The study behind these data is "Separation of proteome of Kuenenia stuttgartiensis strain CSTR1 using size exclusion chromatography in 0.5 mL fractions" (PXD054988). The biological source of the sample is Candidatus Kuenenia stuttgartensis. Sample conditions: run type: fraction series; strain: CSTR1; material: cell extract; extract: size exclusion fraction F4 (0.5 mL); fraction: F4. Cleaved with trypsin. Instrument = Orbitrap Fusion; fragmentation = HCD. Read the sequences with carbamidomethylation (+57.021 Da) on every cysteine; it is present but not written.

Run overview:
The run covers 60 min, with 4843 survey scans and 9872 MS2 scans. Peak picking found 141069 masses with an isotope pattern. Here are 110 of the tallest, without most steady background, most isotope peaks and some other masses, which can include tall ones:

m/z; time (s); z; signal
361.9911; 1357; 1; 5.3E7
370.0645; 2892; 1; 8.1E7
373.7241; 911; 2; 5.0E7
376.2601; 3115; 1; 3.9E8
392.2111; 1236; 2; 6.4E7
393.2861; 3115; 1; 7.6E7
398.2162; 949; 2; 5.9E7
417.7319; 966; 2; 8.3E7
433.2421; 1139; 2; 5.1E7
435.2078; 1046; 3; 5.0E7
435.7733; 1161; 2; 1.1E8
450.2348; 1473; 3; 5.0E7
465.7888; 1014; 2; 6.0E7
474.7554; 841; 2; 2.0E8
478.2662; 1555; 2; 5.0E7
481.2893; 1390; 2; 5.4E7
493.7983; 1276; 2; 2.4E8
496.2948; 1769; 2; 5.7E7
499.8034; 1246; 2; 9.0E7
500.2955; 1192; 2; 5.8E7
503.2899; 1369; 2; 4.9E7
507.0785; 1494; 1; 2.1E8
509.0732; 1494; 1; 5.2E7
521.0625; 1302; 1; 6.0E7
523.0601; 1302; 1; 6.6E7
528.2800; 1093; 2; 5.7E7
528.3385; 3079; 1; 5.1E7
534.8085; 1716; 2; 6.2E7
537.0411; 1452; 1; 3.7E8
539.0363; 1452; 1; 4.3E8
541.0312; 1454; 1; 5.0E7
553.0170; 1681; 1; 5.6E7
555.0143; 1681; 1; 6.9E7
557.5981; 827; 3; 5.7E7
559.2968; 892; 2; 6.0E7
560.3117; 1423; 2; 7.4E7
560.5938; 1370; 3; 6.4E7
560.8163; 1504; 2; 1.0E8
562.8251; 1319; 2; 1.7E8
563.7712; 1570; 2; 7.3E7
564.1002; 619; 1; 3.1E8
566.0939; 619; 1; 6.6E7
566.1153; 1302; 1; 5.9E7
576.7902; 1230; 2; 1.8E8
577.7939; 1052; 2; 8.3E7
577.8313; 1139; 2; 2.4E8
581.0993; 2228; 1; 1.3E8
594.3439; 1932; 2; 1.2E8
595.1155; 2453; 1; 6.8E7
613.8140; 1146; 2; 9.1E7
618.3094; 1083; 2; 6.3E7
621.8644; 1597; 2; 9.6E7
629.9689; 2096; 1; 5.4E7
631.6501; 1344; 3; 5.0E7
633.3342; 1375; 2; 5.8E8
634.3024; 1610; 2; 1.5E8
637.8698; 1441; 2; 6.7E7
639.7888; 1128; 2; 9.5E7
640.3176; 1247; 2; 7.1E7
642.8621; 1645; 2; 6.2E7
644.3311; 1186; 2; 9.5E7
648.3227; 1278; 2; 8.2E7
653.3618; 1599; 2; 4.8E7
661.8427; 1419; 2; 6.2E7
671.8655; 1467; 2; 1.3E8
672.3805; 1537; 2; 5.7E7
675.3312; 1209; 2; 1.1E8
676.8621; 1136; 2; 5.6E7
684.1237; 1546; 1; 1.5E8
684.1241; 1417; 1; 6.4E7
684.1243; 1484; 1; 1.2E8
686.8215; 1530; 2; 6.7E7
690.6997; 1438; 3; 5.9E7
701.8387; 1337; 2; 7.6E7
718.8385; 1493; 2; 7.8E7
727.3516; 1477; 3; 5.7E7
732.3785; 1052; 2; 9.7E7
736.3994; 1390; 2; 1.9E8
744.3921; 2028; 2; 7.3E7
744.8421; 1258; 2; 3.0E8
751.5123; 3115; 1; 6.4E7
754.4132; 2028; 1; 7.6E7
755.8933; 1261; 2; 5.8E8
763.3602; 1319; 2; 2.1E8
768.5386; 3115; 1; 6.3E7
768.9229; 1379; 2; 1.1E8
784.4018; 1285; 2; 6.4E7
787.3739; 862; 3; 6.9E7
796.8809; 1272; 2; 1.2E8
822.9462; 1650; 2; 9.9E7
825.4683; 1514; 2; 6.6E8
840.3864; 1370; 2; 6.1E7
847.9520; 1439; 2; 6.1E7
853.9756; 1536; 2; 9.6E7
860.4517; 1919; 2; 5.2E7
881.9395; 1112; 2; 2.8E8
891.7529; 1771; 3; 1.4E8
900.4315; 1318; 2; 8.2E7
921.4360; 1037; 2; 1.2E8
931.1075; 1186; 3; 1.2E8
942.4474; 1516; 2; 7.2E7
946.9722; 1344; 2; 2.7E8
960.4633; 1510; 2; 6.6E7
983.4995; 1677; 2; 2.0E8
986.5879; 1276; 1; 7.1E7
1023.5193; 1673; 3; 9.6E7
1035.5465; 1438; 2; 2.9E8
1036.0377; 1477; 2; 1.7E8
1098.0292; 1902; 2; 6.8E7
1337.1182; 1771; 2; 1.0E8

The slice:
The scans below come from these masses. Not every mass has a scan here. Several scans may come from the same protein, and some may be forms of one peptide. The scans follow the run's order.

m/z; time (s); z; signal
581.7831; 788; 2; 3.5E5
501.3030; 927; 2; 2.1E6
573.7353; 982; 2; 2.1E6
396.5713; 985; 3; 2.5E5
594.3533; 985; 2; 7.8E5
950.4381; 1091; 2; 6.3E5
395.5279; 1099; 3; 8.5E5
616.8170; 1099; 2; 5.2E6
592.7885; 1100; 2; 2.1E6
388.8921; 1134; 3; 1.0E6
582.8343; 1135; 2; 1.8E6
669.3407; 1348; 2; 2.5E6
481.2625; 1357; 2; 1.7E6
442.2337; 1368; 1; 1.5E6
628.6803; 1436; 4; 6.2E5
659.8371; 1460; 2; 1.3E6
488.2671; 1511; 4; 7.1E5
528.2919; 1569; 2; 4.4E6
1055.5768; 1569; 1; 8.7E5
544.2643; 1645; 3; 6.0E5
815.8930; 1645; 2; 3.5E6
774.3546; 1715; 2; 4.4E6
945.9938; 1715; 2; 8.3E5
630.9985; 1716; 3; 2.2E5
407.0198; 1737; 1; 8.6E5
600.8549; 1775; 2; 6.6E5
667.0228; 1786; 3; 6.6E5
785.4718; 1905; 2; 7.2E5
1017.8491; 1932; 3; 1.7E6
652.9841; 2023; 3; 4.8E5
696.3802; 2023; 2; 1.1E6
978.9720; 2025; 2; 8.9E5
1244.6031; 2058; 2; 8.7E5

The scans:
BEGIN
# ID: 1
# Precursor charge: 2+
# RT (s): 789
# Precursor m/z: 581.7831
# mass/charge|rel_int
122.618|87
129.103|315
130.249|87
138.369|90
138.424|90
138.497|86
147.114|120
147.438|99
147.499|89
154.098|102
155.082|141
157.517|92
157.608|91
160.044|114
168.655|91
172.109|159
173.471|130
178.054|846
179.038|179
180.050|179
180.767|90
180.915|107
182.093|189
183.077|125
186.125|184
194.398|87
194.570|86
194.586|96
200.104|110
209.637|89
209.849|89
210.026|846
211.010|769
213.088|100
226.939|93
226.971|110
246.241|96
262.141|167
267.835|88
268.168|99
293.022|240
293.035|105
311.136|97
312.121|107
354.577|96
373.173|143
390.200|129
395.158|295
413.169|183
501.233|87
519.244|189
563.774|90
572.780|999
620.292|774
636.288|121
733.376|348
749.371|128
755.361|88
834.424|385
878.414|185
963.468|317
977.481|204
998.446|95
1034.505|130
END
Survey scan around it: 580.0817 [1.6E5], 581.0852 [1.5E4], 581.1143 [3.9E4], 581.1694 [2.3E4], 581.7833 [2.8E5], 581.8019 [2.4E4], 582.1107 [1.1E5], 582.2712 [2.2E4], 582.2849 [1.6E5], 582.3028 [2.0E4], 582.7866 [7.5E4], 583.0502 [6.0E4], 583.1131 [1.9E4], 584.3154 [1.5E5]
Peptide candidates:
* QAETLTEQDK (0.99)
Source protein: mannose-1-phosphate guanylyltransferase (cpsB, A0A2C9CKK9, Kuenenia stuttgartiensis)
Fragment matches:
mz,ion
147.114,y1
262.141,y2
390.200,y3
519.244,y4
620.292,y5
733.376,y6
834.424,y7
963.468,y8
1034.505,y9
200.104,b2
129.103,y1-H2O
373.173,y3-NH3
501.233,y4-H2O
182.093,b2-H2O
183.077,b2-NH3
311.136,b3-H2O
312.121,b3-NH3
413.169,b4-NH3
755.361,b7-H2O
998.446,b9-H2O
172.109,a2
572.780,precursor-H2O++

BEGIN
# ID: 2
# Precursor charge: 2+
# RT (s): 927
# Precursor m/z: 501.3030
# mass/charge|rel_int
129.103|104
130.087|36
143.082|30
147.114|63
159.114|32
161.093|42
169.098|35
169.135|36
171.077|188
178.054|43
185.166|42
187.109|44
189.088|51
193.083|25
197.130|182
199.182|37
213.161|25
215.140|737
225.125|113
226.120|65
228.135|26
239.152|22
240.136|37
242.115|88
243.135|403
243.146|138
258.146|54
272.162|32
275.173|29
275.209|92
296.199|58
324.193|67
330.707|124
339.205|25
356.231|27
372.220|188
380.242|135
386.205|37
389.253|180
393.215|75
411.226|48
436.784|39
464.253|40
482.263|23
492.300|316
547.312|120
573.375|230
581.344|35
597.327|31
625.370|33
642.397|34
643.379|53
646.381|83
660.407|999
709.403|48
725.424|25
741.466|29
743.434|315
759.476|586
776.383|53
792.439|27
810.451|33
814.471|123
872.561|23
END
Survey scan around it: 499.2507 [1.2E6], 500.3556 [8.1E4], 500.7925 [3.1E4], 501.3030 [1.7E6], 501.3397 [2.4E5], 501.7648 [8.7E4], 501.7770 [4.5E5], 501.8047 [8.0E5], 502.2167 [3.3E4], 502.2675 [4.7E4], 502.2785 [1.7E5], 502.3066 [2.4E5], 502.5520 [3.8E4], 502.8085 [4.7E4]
Peptide candidates:
* ELVSAINKK (0.99)
Source protein: mannose-1-phosphate guanylyltransferase (cpsB, A0A2C9CKK9, Kuenenia stuttgartiensis)
Fragment matches:
mz,ion
147.114,y1
275.209,y2
389.253,y3
573.375,y5
660.407,y6
330.707,y6++
759.476,y7
380.242,y7++
872.561,y8
436.784,y8++
243.135,b2
129.103,y1-H2O
130.087,y1-NH3
642.397,y6-H2O
643.379,y6-NH3
741.466,y7-H2O
225.125,b2-H2O
324.193,b3-H2O
411.226,b4-H2O
482.263,b5-H2O
215.140,a2
492.300,precursor-H2O++
159.114,internal VS-CO
169.098,internal VS-H2O
185.166,internal LV-CO
187.109,internal VS
213.161,internal LV
228.135,internal IN
240.136,internal VSA-H2O
243.146,internal NK
258.146,internal VSA
272.162,internal SAI
356.231,internal INK
386.205,internal SAIN

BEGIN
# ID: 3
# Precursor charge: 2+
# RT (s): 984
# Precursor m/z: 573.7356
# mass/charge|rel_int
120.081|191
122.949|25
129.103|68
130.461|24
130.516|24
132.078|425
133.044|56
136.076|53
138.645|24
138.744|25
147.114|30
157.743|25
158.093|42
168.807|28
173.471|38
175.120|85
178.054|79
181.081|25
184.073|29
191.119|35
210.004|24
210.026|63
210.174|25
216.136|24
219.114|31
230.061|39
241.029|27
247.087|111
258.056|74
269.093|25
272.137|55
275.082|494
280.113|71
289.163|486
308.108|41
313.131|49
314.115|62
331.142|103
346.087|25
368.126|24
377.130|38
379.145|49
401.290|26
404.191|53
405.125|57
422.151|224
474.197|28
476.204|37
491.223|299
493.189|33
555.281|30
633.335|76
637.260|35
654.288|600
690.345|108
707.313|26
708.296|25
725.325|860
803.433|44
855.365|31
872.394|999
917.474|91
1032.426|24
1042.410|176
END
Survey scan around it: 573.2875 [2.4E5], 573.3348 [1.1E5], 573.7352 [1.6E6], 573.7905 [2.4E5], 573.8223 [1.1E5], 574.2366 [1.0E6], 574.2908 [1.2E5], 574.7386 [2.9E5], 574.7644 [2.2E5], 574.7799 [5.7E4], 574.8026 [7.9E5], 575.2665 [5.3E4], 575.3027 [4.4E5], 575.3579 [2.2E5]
Peptide candidates:
* NCFAYSDNR (0.99)
Source protein: mannose-1-phosphate guanylyltransferase (cpsB, A0A2C9CKK9, Kuenenia stuttgartiensis)
Fragment matches:
mz,ion
175.120,y1
289.163,y2
404.191,y3
491.223,y4
654.288,y5
725.325,y6
872.394,y7
1032.426,y8
275.082,b2
422.151,b3
493.189,b4
158.093,y1-NH3
272.137,y2-NH3
474.197,y4-NH3
637.260,y5-NH3
707.313,y6-H2O
708.296,y6-NH3
855.365,y7-NH3
258.056,b2-NH3
405.125,b3-NH3
247.087,a2
191.119,internal FA-CO
219.114,internal FA
280.113,internal CF-CO
308.108,internal CF
379.145,internal CFA
120.081,imm(F)
133.044,imm(C(cam))
136.076,imm(Y)

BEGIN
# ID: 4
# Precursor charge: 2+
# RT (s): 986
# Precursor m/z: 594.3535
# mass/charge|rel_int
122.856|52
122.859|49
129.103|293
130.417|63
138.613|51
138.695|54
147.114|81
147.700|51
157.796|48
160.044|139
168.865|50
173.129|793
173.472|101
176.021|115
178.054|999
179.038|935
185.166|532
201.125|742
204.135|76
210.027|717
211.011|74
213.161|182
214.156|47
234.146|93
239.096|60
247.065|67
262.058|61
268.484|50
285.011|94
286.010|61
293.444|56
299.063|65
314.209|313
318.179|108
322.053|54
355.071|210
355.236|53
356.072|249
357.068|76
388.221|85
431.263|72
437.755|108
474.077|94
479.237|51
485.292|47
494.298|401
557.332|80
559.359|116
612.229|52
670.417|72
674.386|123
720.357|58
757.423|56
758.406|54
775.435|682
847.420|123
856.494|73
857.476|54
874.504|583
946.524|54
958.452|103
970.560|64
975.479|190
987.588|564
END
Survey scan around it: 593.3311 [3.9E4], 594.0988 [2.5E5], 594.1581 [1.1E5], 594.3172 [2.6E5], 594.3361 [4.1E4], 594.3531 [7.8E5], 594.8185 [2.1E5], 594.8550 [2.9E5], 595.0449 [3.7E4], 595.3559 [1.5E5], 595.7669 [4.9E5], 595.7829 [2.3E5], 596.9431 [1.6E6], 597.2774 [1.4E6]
Peptide candidates:
* TVIVTDKINGK (0.99)
Source protein: mannose-1-phosphate guanylyltransferase (cpsB, A0A2C9CKK9, Kuenenia stuttgartiensis)
Fragment matches:
mz,ion
147.114,y1
204.135,y2
318.179,y3
431.263,y4
559.359,y5
674.386,y6
775.435,y7
388.221,y7++
874.504,y8
437.755,y8++
987.588,y9
494.298,y9++
201.125,b2
314.209,b3
129.103,y1-H2O
757.423,y7-H2O
758.406,y7-NH3
856.494,y8-H2O
857.476,y8-NH3
970.560,y9-NH3
485.292,y9-H2O++
173.129,a2
185.166,internal VI-CO
213.161,internal VI

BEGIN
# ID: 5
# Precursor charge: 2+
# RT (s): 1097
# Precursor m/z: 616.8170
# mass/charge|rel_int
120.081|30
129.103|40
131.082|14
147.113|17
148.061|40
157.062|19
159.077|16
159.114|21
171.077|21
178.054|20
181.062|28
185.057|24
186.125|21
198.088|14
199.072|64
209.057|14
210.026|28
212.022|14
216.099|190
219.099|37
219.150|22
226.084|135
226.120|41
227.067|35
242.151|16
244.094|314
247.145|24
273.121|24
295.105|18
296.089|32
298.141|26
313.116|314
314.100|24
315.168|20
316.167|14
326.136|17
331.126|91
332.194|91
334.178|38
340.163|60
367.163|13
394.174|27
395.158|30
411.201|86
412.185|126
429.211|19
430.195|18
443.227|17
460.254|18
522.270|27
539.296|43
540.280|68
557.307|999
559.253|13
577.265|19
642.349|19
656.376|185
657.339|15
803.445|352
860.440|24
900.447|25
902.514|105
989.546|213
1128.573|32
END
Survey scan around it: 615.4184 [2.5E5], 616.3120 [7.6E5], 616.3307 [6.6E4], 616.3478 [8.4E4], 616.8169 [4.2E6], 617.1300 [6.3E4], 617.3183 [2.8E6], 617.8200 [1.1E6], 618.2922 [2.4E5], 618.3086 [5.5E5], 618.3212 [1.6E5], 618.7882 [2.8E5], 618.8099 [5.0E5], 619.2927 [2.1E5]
Peptide candidates:
* NESVFVPQNAK (0.99)
Source protein: mannose-1-phosphate guanylyltransferase (cpsB, A0A2C9CKK9, Kuenenia stuttgartiensis)
Fragment matches:
mz,ion
147.113,y1
332.194,y3
460.254,y4
557.307,y5
656.376,y6
803.445,y7
902.514,y8
989.546,y9
244.094,b2
331.126,b3
430.195,b4
577.265,b5
129.103,y1-H2O
315.168,y3-NH3
443.227,y4-NH3
540.280,y5-NH3
226.084,b2-H2O
227.067,b2-NH3
313.116,b3-H2O
314.100,b3-NH3
412.185,b4-H2O
559.253,b5-H2O
216.099,a2
219.150,internal VF-CO
226.120,internal PQ
247.145,internal VF
316.167,internal SVF-H2O
334.178,internal SVF
340.163,internal PQN
411.201,internal PQNA
120.081,imm(F)

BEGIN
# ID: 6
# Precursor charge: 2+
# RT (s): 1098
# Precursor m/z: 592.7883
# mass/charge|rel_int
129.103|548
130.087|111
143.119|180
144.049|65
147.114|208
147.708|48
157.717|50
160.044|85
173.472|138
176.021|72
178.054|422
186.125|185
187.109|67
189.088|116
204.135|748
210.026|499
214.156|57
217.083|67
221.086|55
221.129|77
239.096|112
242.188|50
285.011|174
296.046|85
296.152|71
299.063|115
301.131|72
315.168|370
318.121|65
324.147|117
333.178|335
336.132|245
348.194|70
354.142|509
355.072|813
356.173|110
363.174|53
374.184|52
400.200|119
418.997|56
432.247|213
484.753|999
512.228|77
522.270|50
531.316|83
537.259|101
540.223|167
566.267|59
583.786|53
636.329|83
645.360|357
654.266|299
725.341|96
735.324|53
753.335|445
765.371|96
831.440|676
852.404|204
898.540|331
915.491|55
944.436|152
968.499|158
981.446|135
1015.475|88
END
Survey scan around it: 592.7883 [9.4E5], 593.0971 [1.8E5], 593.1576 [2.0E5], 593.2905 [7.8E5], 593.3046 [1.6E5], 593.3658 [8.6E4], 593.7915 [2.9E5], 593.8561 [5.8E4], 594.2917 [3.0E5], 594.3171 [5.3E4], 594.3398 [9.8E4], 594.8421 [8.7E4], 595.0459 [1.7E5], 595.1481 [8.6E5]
Peptide candidates:
* SEHWNVVEGK (0.99)
Source protein: mannose-1-phosphate guanylyltransferase (cpsB, A0A2C9CKK9, Kuenenia stuttgartiensis)
Fragment matches:
mz,ion
147.114,y1
204.135,y2
333.178,y3
432.247,y4
531.316,y5
645.360,y6
831.440,y7
968.499,y8
484.753,y8++
217.083,b2
354.142,b3
540.223,b4
654.266,b5
753.335,b6
852.404,b7
981.446,b8
129.103,y1-H2O
130.087,y1-NH3
186.125,y2-H2O
187.109,y2-NH3
315.168,y3-H2O
336.132,b3-H2O
735.324,b6-H2O
189.088,a2
512.228,a4
725.341,a6
583.786,precursor-H2O++
296.152,internal HW-CO
301.131,internal WN
324.147,internal HW
400.200,internal WNV
537.259,internal HWNV

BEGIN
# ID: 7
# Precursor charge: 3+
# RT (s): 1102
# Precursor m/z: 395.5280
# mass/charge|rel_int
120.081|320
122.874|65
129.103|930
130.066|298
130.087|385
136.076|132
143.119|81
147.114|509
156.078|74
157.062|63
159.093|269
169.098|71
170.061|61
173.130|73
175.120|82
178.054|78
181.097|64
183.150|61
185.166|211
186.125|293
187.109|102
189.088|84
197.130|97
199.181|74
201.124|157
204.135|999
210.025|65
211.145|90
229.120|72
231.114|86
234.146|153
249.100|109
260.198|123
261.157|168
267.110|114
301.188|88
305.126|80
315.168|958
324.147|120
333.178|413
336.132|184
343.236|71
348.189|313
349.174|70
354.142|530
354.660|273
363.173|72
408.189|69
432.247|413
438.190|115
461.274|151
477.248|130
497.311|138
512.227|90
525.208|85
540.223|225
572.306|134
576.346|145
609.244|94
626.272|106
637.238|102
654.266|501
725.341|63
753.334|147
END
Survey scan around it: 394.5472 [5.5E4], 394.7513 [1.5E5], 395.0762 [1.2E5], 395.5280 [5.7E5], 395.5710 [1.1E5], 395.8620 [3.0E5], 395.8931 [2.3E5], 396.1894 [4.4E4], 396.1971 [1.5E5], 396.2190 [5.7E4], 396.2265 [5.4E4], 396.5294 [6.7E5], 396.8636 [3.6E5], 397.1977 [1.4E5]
Same neutral mass as scan 6, in a different charge state and at about the same time. Shared peaks include scan 6's b3, b4, b5, b6, y1, y2, y3 and y4.
Peptide candidates:
* SEHWNVVEGK (0.99)
Source protein: mannose-1-phosphate guanylyltransferase (cpsB, A0A2C9CKK9, Kuenenia stuttgartiensis)
Fragment matches:
mz,ion
147.114,y1
204.135,y2
333.178,y3
432.247,y4
354.142,b3
540.223,b4
654.266,b5
753.334,b6
129.103,y1-H2O
130.087,y1-NH3
186.125,y2-H2O
187.109,y2-NH3
315.168,y3-H2O
336.132,b3-H2O
637.238,b5-NH3
189.088,a2
512.227,a4
626.272,a5
725.341,a6
201.124,internal VE-CO
229.120,internal VE
249.100,internal EH-H2O
267.110,internal EH
324.147,internal HW
438.190,internal HWN
159.093,imm(W)

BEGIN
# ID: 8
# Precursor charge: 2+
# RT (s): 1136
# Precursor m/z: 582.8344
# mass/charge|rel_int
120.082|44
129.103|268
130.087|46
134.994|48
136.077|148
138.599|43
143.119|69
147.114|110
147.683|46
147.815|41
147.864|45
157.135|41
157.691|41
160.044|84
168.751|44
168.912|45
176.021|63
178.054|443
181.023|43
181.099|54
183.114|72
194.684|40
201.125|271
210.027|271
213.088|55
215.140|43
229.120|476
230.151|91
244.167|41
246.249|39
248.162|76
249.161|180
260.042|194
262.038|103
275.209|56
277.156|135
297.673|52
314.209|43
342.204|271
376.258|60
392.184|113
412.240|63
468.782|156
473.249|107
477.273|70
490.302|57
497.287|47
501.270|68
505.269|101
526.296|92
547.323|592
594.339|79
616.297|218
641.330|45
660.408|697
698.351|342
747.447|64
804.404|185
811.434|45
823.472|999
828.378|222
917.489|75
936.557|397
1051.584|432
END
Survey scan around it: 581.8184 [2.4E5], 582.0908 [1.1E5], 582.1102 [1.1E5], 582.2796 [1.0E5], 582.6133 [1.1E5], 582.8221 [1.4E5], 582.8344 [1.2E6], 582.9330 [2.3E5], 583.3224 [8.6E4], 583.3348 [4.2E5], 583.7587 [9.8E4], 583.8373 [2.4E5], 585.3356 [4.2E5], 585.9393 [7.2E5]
Peptide candidates:
* IDIYIGNTKK (0.99)
Source protein: mannose-1-phosphate guanylyltransferase (cpsB, A0A2C9CKK9, Kuenenia stuttgartiensis)
Fragment matches:
mz,ion
147.114,y1
275.209,y2
376.258,y3
490.302,y4
547.323,y5
660.408,y6
823.472,y7
412.240,y7++
936.557,y8
468.782,y8++
1051.584,y9
526.296,y9++
229.120,b2
342.204,b3
505.269,b4
129.103,y1-H2O
130.087,y1-NH3
501.270,b9-NH3++
201.125,a2
314.209,a3
477.273,a4
230.151,internal TK
249.161,internal IY-CO
277.156,internal IY
392.184,internal DIY
136.077,imm(Y)

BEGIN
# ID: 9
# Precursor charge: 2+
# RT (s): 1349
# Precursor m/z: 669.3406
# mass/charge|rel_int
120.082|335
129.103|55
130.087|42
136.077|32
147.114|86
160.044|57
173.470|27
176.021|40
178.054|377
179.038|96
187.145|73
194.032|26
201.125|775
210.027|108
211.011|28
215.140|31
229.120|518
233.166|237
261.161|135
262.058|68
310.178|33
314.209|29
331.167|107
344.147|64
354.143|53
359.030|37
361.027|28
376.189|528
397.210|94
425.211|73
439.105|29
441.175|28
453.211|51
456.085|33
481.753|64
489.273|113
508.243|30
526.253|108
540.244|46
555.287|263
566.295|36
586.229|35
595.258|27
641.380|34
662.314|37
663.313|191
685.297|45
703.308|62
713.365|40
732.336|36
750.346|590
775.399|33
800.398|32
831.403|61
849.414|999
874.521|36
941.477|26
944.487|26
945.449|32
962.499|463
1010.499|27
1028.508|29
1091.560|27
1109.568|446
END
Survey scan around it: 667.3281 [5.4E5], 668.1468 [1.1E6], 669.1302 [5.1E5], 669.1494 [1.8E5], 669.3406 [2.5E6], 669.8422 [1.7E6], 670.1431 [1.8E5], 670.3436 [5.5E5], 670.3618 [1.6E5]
Peptide candidates:
* DIFIVSHESYK (0.99)
Source protein: mannose-1-phosphate guanylyltransferase (cpsB, A0A2C9CKK9, Kuenenia stuttgartiensis)
Fragment matches:
mz,ion
147.114,y1
310.178,y2
397.210,y3
526.253,y4
663.313,y5
750.346,y6
849.414,y7
425.211,y7++
962.499,y8
481.753,y8++
1109.568,y9
555.287,y9++
229.120,b2
376.189,b3
489.273,b4
941.477,b8
1028.508,b9
129.103,y1-H2O
130.087,y1-NH3
508.243,y4-H2O
732.336,y6-H2O
831.403,y7-H2O
944.487,y8-H2O
1091.560,y9-H2O
1010.499,b9-H2O
201.125,a2
233.166,internal IF-CO
261.161,internal IF
354.143,internal SHE
441.175,internal SHES
453.211,internal VSHE
120.082,imm(F)
136.077,imm(Y)

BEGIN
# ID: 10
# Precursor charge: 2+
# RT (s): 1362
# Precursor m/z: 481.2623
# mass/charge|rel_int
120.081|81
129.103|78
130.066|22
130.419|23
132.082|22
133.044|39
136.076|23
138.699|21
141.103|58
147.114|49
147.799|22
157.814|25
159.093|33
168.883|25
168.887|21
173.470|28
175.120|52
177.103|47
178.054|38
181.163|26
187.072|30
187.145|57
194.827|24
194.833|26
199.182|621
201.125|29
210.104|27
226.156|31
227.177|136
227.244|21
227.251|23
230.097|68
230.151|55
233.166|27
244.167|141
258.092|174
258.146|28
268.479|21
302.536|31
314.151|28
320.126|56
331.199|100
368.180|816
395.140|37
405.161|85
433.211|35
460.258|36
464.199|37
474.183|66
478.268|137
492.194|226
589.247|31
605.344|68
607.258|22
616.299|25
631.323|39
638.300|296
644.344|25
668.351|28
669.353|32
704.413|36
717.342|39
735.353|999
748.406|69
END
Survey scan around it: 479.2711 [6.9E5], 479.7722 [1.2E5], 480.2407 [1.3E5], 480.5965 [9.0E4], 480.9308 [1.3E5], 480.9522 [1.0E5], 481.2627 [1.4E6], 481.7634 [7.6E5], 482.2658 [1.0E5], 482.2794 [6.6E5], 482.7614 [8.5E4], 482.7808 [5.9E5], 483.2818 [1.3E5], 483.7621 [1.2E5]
Peptide candidates:
* LLPCFSPK (0.99)
Source protein: mannose-1-phosphate guanylyltransferase (cpsB, A0A2C9CKK9, Kuenenia stuttgartiensis)
Fragment matches:
mz,ion
147.114,y1
244.167,y2
331.199,y3
478.268,y4
638.300,y5
735.353,y6
368.180,y6++
227.177,b2
129.103,y1-H2O
226.156,y2-H2O
460.258,y4-H2O
717.342,y6-H2O
199.182,a2
230.097,internal PC-CO
258.092,internal PC
395.140,internal CFS
405.161,internal PCF
492.194,internal PCFS
589.247,internal PCFSP
120.081,imm(F)
133.044,imm(C(cam))

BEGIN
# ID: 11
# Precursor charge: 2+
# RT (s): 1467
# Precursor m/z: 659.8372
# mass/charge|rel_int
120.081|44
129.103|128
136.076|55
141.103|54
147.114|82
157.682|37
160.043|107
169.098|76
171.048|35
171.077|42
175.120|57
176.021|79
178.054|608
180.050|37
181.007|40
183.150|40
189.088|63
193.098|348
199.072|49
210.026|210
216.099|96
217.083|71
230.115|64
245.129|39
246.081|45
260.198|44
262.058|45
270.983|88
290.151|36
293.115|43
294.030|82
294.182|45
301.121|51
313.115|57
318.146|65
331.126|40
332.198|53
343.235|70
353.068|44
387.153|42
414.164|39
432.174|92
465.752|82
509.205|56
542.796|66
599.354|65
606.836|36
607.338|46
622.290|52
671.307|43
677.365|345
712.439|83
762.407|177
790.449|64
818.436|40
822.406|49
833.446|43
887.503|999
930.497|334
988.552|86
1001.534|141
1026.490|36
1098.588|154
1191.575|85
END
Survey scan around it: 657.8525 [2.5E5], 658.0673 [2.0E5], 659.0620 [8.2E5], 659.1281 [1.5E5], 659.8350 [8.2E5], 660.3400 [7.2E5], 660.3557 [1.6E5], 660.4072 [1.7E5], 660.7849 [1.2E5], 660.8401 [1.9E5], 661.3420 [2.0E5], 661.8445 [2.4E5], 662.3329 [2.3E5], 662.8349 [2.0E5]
Peptide candidates:
* DTNTPLPEIYR (0.99)
Source protein: Uncharacterized protein (rpoD_2, A0A2C9CJN8, Kuenenia stuttgartiensis)
Fragment matches:
mz,ion
175.120,y1
677.365,y5
790.449,y6
887.503,y7
988.552,y8
217.083,b2
331.126,b3
432.174,b4
542.796,y9-H2O++
199.072,b2-H2O
313.115,b3-H2O
414.164,b4-H2O
189.088,a2
136.076,imm(Y)

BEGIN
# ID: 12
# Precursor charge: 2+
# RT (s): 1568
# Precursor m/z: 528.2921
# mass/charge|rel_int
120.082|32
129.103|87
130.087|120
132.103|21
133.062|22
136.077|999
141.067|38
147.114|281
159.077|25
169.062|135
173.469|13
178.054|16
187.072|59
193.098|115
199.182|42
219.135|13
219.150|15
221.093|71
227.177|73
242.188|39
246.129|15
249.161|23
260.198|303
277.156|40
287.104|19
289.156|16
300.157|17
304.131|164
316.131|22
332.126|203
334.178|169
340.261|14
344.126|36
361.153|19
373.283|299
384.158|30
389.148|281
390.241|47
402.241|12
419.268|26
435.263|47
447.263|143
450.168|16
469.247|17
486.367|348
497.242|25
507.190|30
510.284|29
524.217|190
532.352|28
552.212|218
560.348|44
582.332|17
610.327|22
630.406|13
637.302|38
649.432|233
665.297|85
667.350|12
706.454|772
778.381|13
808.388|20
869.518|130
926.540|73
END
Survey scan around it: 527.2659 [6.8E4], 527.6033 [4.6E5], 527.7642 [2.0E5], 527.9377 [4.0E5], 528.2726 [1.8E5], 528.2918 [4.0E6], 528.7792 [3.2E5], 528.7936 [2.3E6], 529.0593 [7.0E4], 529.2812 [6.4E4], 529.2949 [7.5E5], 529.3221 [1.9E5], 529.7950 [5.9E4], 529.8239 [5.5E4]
Peptide candidates:
* EGYGYILLK (0.99)
Source protein: mannose-1-phosphate guanylyltransferase (cpsB, A0A2C9CKK9, Kuenenia stuttgartiensis)
Fragment matches:
mz,ion
147.114,y1
260.198,y2
373.283,y3
486.367,y4
649.432,y5
706.454,y6
869.518,y7
435.263,y7++
926.540,y8
187.072,b2
129.103,y1-H2O
130.087,y1-NH3
242.188,y2-H2O
169.062,b2-H2O
332.126,b3-H2O
389.148,b4-H2O
552.212,b5-H2O
665.297,b6-H2O
778.381,b7-H2O
159.077,a2
193.098,internal GY-CO
199.182,internal IL-CO
221.093,internal GY
227.177,internal IL
249.161,internal YI-CO
277.156,internal YI
334.178,internal GYI
340.261,internal ILL
384.158,internal YGY
390.241,internal YIL
447.263,internal GYIL
497.242,internal YGYI
136.077,imm(Y)

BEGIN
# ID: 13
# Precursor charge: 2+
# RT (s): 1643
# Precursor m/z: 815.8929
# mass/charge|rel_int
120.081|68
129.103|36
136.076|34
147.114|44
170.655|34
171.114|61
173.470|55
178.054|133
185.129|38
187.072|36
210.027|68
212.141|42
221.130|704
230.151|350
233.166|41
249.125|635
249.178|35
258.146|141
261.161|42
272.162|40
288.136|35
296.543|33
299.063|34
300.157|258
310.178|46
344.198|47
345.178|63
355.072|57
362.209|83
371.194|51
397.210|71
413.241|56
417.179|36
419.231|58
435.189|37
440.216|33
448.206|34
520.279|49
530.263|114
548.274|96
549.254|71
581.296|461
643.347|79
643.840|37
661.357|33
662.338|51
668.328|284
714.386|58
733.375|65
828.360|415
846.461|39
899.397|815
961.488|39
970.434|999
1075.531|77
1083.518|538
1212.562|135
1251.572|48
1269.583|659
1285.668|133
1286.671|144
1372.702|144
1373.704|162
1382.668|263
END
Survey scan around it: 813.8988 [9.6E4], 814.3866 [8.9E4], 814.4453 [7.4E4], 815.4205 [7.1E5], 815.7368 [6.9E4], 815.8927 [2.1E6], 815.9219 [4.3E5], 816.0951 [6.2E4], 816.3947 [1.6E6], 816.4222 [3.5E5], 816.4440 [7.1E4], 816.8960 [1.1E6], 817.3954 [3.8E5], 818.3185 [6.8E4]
Peptide candidates:
* TFLGELAACSPSSYK (0.99)
Source protein: mannose-1-phosphate guanylyltransferase (cpsB, A0A2C9CKK9, Kuenenia stuttgartiensis)
Fragment matches:
mz,ion
147.114,y1
310.178,y2
397.210,y3
581.296,y5
668.328,y6
828.360,y7
899.397,y8
970.434,y9
1083.518,y10
1212.562,y11
1269.583,y12
1382.668,y13
249.125,b2
362.209,b3
419.231,b4
548.274,b5
661.357,b6
129.103,y1-H2O
1251.572,y12-H2O
344.198,b3-H2O
530.263,b5-H2O
643.347,b6-H2O
714.386,b7-H2O
221.130,a2
520.279,a5
171.114,internal LG
185.129,internal LA
187.072,internal GE
233.166,internal FL-CO
261.161,internal FL
300.157,internal LGE
371.194,internal GELA
413.241,internal LGEL
435.189,internal PSSY
120.081,imm(F)
136.076,imm(Y)

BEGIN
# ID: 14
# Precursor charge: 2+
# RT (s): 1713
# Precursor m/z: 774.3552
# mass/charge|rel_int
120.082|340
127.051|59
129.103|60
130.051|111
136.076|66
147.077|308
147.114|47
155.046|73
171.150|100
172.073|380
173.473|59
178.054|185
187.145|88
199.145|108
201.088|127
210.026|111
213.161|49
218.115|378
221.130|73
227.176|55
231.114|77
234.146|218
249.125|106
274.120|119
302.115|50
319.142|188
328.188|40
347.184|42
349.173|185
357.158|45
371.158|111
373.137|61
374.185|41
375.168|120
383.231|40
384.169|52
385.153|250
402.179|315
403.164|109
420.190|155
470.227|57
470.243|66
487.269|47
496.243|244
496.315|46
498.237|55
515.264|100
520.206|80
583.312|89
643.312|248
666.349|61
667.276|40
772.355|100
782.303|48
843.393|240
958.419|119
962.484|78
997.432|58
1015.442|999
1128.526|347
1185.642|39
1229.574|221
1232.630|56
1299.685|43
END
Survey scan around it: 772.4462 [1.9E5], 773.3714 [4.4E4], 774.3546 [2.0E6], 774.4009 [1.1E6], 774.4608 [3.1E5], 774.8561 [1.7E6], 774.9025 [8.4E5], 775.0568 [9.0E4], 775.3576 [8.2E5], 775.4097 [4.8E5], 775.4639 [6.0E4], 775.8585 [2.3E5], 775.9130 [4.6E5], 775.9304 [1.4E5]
Peptide candidates:
* GNFTIGDAEFFDSK (0.99)
Source protein: mannose-1-phosphate guanylyltransferase (cpsB, A0A2C9CKK9, Kuenenia stuttgartiensis)
Fragment matches:
mz,ion
147.114,y1
234.146,y2
349.173,y3
496.243,y4
643.312,y5
772.355,y6
843.393,y7
958.419,y8
1015.442,y9
1128.526,y10
1229.574,y11
172.073,b2
319.142,b3
420.190,b4
129.103,y1-H2O
997.432,y9-H2O
155.046,b2-NH3
302.115,b3-NH3
402.179,b4-H2O
403.164,b4-NH3
515.264,b5-H2O
201.088,internal AE
221.130,internal FT-CO
231.114,internal FT-H2O
249.125,internal FT
373.137,internal GDAE
120.082,imm(F)

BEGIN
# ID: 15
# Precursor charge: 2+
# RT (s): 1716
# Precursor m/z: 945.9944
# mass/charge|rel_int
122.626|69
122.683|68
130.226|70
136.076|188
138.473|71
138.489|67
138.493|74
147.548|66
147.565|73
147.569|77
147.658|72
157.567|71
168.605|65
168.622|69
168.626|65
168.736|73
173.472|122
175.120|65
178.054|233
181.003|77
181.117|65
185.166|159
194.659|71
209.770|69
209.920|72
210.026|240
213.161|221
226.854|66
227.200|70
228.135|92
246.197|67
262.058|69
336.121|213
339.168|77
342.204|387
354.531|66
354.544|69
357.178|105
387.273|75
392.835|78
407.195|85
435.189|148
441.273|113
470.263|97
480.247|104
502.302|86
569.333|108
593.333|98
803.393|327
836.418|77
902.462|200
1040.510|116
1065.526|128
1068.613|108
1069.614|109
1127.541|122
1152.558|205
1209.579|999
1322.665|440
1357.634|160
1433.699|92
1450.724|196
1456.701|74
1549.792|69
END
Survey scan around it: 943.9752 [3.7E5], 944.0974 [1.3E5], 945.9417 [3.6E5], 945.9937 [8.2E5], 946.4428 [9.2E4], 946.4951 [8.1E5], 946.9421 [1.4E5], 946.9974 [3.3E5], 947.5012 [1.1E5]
Peptide candidates:
* VIEVQIGSYVGEDDIVR (0.99)
Source protein: mannose-1-phosphate guanylyltransferase (cpsB, A0A2C9CKK9, Kuenenia stuttgartiensis)
Fragment matches:
mz,ion
175.120,y1
387.273,y3
502.302,y4
803.393,y7
902.462,y8
1065.526,y9
1152.558,y10
1209.579,y11
1322.665,y12
1450.724,y13
1549.792,y14
213.161,b2
342.204,b3
441.273,b4
569.333,b5
1433.699,y13-NH3
185.166,a2
228.135,internal VQ
339.168,internal EVQ-H2O
357.178,internal EVQ
407.195,internal GSYV
470.263,internal IEVQ
136.076,imm(Y)

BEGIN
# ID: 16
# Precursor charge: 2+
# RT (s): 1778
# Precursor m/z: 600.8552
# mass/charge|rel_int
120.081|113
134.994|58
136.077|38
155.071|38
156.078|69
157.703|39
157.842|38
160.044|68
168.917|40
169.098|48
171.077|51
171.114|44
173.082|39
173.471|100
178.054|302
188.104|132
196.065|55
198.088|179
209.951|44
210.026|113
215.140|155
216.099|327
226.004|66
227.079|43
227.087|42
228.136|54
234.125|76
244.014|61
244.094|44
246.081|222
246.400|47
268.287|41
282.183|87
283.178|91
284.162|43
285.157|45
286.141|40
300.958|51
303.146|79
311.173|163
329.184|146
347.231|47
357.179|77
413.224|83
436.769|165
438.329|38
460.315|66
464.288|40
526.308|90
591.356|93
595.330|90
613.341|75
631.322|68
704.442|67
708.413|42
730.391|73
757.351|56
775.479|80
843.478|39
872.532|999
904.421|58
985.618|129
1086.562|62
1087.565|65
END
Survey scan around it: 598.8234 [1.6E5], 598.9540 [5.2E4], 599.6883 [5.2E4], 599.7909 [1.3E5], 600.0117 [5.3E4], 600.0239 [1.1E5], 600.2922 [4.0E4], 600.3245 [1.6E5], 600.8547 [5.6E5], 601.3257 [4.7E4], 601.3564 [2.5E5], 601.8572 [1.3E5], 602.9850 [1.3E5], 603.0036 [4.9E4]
Peptide candidates:
* NTLPAIMLSLK (0.99)
Source protein: mannose-1-phosphate guanylyltransferase (cpsB, A0A2C9CKK9, Kuenenia stuttgartiensis)
Fragment matches:
mz,ion
347.231,y3
460.315,y4
591.356,y5
704.442,y6
775.479,y7
872.532,y8
436.769,y8++
985.618,y9
216.099,b2
329.184,b3
198.088,b2-H2O
311.173,b3-H2O
188.104,a2
169.098,internal PA
215.140,internal TL
282.183,internal LPA
413.224,internal PAIM
526.308,internal PAIML
613.341,internal PAIMLS

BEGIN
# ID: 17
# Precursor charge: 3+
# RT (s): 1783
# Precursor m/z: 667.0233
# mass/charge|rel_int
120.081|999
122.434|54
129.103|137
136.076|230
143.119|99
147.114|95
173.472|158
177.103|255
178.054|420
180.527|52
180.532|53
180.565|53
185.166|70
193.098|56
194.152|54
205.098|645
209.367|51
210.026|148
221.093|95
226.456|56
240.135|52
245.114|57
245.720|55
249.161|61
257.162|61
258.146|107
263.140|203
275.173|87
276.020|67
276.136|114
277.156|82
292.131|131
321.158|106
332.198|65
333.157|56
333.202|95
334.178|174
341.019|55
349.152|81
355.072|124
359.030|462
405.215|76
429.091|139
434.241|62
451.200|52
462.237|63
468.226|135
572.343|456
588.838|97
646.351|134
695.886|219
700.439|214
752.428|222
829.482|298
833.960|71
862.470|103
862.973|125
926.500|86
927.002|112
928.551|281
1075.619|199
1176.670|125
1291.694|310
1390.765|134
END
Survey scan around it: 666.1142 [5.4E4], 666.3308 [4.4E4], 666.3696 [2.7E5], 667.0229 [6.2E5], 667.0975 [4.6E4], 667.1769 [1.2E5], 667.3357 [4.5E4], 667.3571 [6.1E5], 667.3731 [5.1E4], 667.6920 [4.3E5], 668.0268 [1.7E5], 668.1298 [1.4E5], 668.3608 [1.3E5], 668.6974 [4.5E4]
Peptide candidates:
* FGAGYLVDTFVEKPSIQK (0.99)
Source protein: mannose-1-phosphate guanylyltransferase (cpsB, A0A2C9CKK9, Kuenenia stuttgartiensis)
Fragment matches:
mz,ion
147.114,y1
275.173,y2
572.343,y5
700.439,y6
829.482,y7
928.551,y8
1075.619,y9
1176.670,y10
588.838,y10++
1291.694,y11
646.351,y11++
1390.765,y12
695.886,y12++
752.428,y13++
833.960,y14++
862.470,y15++
926.500,y17++
205.098,b2
276.136,b3
333.157,b4
129.103,y1-H2O
257.162,y2-H2O
258.146,y2-NH3
177.103,a2
193.098,internal GY-CO
221.093,internal GY
249.161,internal YL-CO
277.156,internal YL
292.131,internal AGY
334.178,internal GYL
349.152,internal GAGY
405.215,internal AGYL
120.081,imm(F)
136.076,imm(Y)
862.973,y15++ M+1
927.002,y17++ M+1

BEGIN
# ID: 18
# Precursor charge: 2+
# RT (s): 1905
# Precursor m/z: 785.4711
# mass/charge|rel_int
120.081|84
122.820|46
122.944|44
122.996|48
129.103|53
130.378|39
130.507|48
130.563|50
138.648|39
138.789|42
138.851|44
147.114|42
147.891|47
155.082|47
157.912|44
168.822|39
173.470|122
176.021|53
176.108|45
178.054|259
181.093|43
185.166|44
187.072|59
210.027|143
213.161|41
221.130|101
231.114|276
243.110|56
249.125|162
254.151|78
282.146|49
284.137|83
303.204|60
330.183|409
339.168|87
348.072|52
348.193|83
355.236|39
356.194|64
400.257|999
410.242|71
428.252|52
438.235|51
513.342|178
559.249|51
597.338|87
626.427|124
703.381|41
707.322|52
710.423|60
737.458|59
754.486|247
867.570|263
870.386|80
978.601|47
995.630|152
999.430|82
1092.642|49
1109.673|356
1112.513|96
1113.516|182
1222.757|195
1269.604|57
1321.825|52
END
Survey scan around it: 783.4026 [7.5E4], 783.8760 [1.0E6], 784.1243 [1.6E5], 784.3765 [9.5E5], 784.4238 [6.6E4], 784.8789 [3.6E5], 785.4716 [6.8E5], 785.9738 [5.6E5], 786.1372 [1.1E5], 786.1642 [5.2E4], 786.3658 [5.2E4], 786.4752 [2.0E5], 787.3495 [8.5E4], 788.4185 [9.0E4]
Peptide candidates:
* FTVLNQIQLLPGVK (0.99)
Source protein: mannose-1-phosphate guanylyltransferase (cpsB, A0A2C9CKK9, Kuenenia stuttgartiensis)
Fragment matches:
mz,ion
147.114,y1
303.204,y3
400.257,y4
513.342,y5
626.427,y6
754.486,y7
867.570,y8
995.630,y9
1109.673,y10
1222.757,y11
1321.825,y12
249.125,b2
348.193,b3
703.381,b6
129.103,y1-H2O
737.458,y7-NH3
978.601,y9-NH3
1092.642,y10-NH3
231.114,b2-H2O
330.183,b3-H2O
221.130,a2
155.082,internal PG
185.166,internal VL-CO
213.161,internal VL
243.110,internal NQ
254.151,internal PGV
355.236,internal IQL
356.194,internal LNQ
428.252,internal TVLN
120.081,imm(F)

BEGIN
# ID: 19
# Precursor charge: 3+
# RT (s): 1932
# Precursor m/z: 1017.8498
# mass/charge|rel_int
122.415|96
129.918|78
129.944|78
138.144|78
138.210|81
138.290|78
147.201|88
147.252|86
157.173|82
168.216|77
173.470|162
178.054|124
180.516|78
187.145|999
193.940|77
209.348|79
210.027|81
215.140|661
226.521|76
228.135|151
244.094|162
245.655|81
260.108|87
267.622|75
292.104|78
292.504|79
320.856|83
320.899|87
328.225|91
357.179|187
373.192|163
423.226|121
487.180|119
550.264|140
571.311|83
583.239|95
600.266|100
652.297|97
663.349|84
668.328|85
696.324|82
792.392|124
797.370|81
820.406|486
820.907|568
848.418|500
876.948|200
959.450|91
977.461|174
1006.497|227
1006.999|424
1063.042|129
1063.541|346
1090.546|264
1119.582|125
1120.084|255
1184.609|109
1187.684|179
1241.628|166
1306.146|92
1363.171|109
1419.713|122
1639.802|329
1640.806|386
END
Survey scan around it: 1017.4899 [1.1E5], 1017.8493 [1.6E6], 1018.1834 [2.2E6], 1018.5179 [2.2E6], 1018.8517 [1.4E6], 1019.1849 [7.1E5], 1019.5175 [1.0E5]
Peptide candidates:
* TILNENELICVLPSDHIIEPVNDFEK (0.99)
Source protein: mannose-1-phosphate guanylyltransferase (cpsB, A0A2C9CKK9, Kuenenia stuttgartiensis)
Fragment matches:
mz,ion
423.226,y3
652.297,y5
848.418,y7
977.461,y8
1090.546,y9
1639.802,y14
820.406,y14++
876.948,y15++
1006.497,y17++
1063.042,y18++
1119.582,y19++
215.140,b2
328.225,b3
571.311,b5
959.450,y8-H2O
668.328,b6-NH3
797.370,b7-NH3
187.145,a2
228.135,internal LN
244.094,internal NE
260.108,internal CV
357.179,internal LNE
373.192,internal ICV
487.180,internal NENE
550.264,internal PSDHI
663.349,internal PSDHII
820.907,y14++ M+1
1006.999,y17++ M+1
1120.084,y19++ M+1
1640.806,y14 M+1

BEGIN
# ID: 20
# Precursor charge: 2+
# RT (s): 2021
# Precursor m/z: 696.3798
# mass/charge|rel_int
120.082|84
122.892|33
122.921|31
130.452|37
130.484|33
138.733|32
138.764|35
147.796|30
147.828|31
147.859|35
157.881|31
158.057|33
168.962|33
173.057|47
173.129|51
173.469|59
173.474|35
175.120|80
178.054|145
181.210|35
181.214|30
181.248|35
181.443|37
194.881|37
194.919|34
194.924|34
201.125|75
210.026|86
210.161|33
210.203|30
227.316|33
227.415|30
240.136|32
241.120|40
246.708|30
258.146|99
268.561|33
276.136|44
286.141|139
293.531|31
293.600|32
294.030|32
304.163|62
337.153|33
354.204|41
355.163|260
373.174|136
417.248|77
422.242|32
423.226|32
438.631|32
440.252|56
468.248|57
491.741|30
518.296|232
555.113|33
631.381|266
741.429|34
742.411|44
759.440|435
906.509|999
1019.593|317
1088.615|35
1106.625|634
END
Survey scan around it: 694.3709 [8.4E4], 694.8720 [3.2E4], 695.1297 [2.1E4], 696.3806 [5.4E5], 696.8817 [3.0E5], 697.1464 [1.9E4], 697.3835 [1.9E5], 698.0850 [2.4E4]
Peptide candidates:
* DGLSLFQLTIER (0.99)
Source protein: mannose-1-phosphate guanylyltransferase (cpsB, A0A2C9CKK9, Kuenenia stuttgartiensis)
Fragment matches:
mz,ion
175.120,y1
304.163,y2
417.248,y3
518.296,y4
631.381,y5
759.440,y6
906.509,y7
1019.593,y8
1106.625,y9
173.057,b2
286.141,b3
373.174,b4
741.429,y6-H2O
742.411,y6-NH3
355.163,b4-H2O
468.248,b5-H2O
258.146,a3
173.129,internal LS-CO
201.125,internal LS
276.136,internal FQ
120.082,imm(F)

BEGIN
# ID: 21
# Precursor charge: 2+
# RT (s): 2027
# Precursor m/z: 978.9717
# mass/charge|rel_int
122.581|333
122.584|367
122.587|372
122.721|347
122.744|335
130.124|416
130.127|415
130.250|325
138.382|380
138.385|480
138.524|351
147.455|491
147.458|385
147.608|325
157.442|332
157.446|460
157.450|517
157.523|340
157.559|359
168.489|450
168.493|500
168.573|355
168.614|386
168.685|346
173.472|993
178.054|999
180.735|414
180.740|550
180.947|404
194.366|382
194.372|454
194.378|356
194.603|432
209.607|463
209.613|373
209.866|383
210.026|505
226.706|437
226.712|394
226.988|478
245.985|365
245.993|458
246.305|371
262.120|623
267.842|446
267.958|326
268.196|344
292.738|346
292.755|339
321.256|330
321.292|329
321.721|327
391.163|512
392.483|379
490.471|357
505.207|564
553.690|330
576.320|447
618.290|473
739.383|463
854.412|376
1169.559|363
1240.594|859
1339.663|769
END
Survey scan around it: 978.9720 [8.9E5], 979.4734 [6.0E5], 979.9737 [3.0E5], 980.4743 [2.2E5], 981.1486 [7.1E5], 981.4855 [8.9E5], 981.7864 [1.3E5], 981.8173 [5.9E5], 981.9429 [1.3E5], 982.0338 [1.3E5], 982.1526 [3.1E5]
Peptide candidates:
* NFENIVADSIDYGIMQK (0.99)
Source protein: mannose-1-phosphate guanylyltransferase (cpsB, A0A2C9CKK9, Kuenenia stuttgartiensis)
Fragment matches:
mz,ion
576.320,y5
739.383,y6
854.412,y7
1169.559,y10
1240.594,y11
1339.663,y12
262.120,b2
391.163,b3
505.207,b4
618.290,b5

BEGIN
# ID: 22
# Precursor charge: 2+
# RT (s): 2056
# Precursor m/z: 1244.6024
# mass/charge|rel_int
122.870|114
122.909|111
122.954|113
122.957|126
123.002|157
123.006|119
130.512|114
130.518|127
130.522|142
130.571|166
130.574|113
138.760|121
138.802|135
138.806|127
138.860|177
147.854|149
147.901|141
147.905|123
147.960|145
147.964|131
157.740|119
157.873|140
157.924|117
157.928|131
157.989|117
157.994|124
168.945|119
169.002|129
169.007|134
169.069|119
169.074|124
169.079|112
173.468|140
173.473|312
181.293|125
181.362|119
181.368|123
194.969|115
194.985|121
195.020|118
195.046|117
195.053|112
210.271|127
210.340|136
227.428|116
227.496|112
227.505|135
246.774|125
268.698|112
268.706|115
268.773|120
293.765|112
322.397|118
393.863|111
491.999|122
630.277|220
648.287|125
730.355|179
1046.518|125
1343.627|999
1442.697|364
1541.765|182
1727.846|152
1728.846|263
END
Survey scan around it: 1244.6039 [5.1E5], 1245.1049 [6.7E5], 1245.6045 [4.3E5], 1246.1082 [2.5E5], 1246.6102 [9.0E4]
Peptide candidates: not identified

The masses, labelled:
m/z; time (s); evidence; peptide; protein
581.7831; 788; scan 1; QAETLTEQDK; cpsB
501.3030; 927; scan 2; ELVSAINKK; cpsB
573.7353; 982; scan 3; NCFAYSDNR; cpsB
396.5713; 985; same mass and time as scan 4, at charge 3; TVIVTDKINGK; cpsB
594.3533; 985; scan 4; TVIVTDKINGK; cpsB
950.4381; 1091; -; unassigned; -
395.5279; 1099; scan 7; SEHWNVVEGK; cpsB
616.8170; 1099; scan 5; NESVFVPQNAK; cpsB
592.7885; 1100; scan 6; SEHWNVVEGK; cpsB
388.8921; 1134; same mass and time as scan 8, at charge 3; IDIYIGNTKK; cpsB
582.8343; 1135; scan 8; IDIYIGNTKK; cpsB
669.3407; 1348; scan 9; DIFIVSHESYK; cpsB
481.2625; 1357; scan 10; LLPCFSPK; cpsB
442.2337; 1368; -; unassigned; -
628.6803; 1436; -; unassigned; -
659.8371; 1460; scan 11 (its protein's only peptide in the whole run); DTNTPLPEIYR; Uncharacterized protein (A0A2C9CJN8) (rests on one peptide)
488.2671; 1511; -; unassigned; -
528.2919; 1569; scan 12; EGYGYILLK; cpsB
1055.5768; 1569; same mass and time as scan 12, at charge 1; EGYGYILLK; cpsB
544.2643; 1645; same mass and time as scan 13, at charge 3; TFLGELAACSPSSYK; cpsB
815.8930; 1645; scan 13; TFLGELAACSPSSYK; cpsB
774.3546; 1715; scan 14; GNFTIGDAEFFDSK; cpsB
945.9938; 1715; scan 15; VIEVQIGSYVGEDDIVR; cpsB
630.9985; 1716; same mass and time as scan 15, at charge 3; VIEVQIGSYVGEDDIVR; cpsB
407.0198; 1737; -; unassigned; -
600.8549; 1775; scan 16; NTLPAIMLSLK; cpsB
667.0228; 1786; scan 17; FGAGYLVDTFVEKPSIQK; cpsB
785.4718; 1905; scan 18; FTVLNQIQLLPGVK; cpsB
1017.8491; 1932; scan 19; TILNENELICVLPSDHIIEPVNDFEK; cpsB
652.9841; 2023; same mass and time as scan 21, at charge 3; NFENIVADSIDYGIMQK; cpsB
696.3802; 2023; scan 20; DGLSLFQLTIER; cpsB
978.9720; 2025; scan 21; NFENIVADSIDYGIMQK; cpsB
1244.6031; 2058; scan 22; unassigned; -

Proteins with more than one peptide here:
- Scans 1, 2, 3, 4, 5, 6, 7, 8, 9, 10, 12, 13, 14, 15, 16, 17, 18, 19, 20 and 21: 19 peptides of mannose-1-phosphate guanylyltransferase (cpsB, A0A2C9CKK9, Kuenenia stuttgartiensis). These scans cover residues 7-17, 46-90, 109-119, 125-150, 154-163, 176-184, 187-204, 226-240, 252-268, 299-321, 353-361, 410-429, 434-444 and 457-473 of its 478 residues.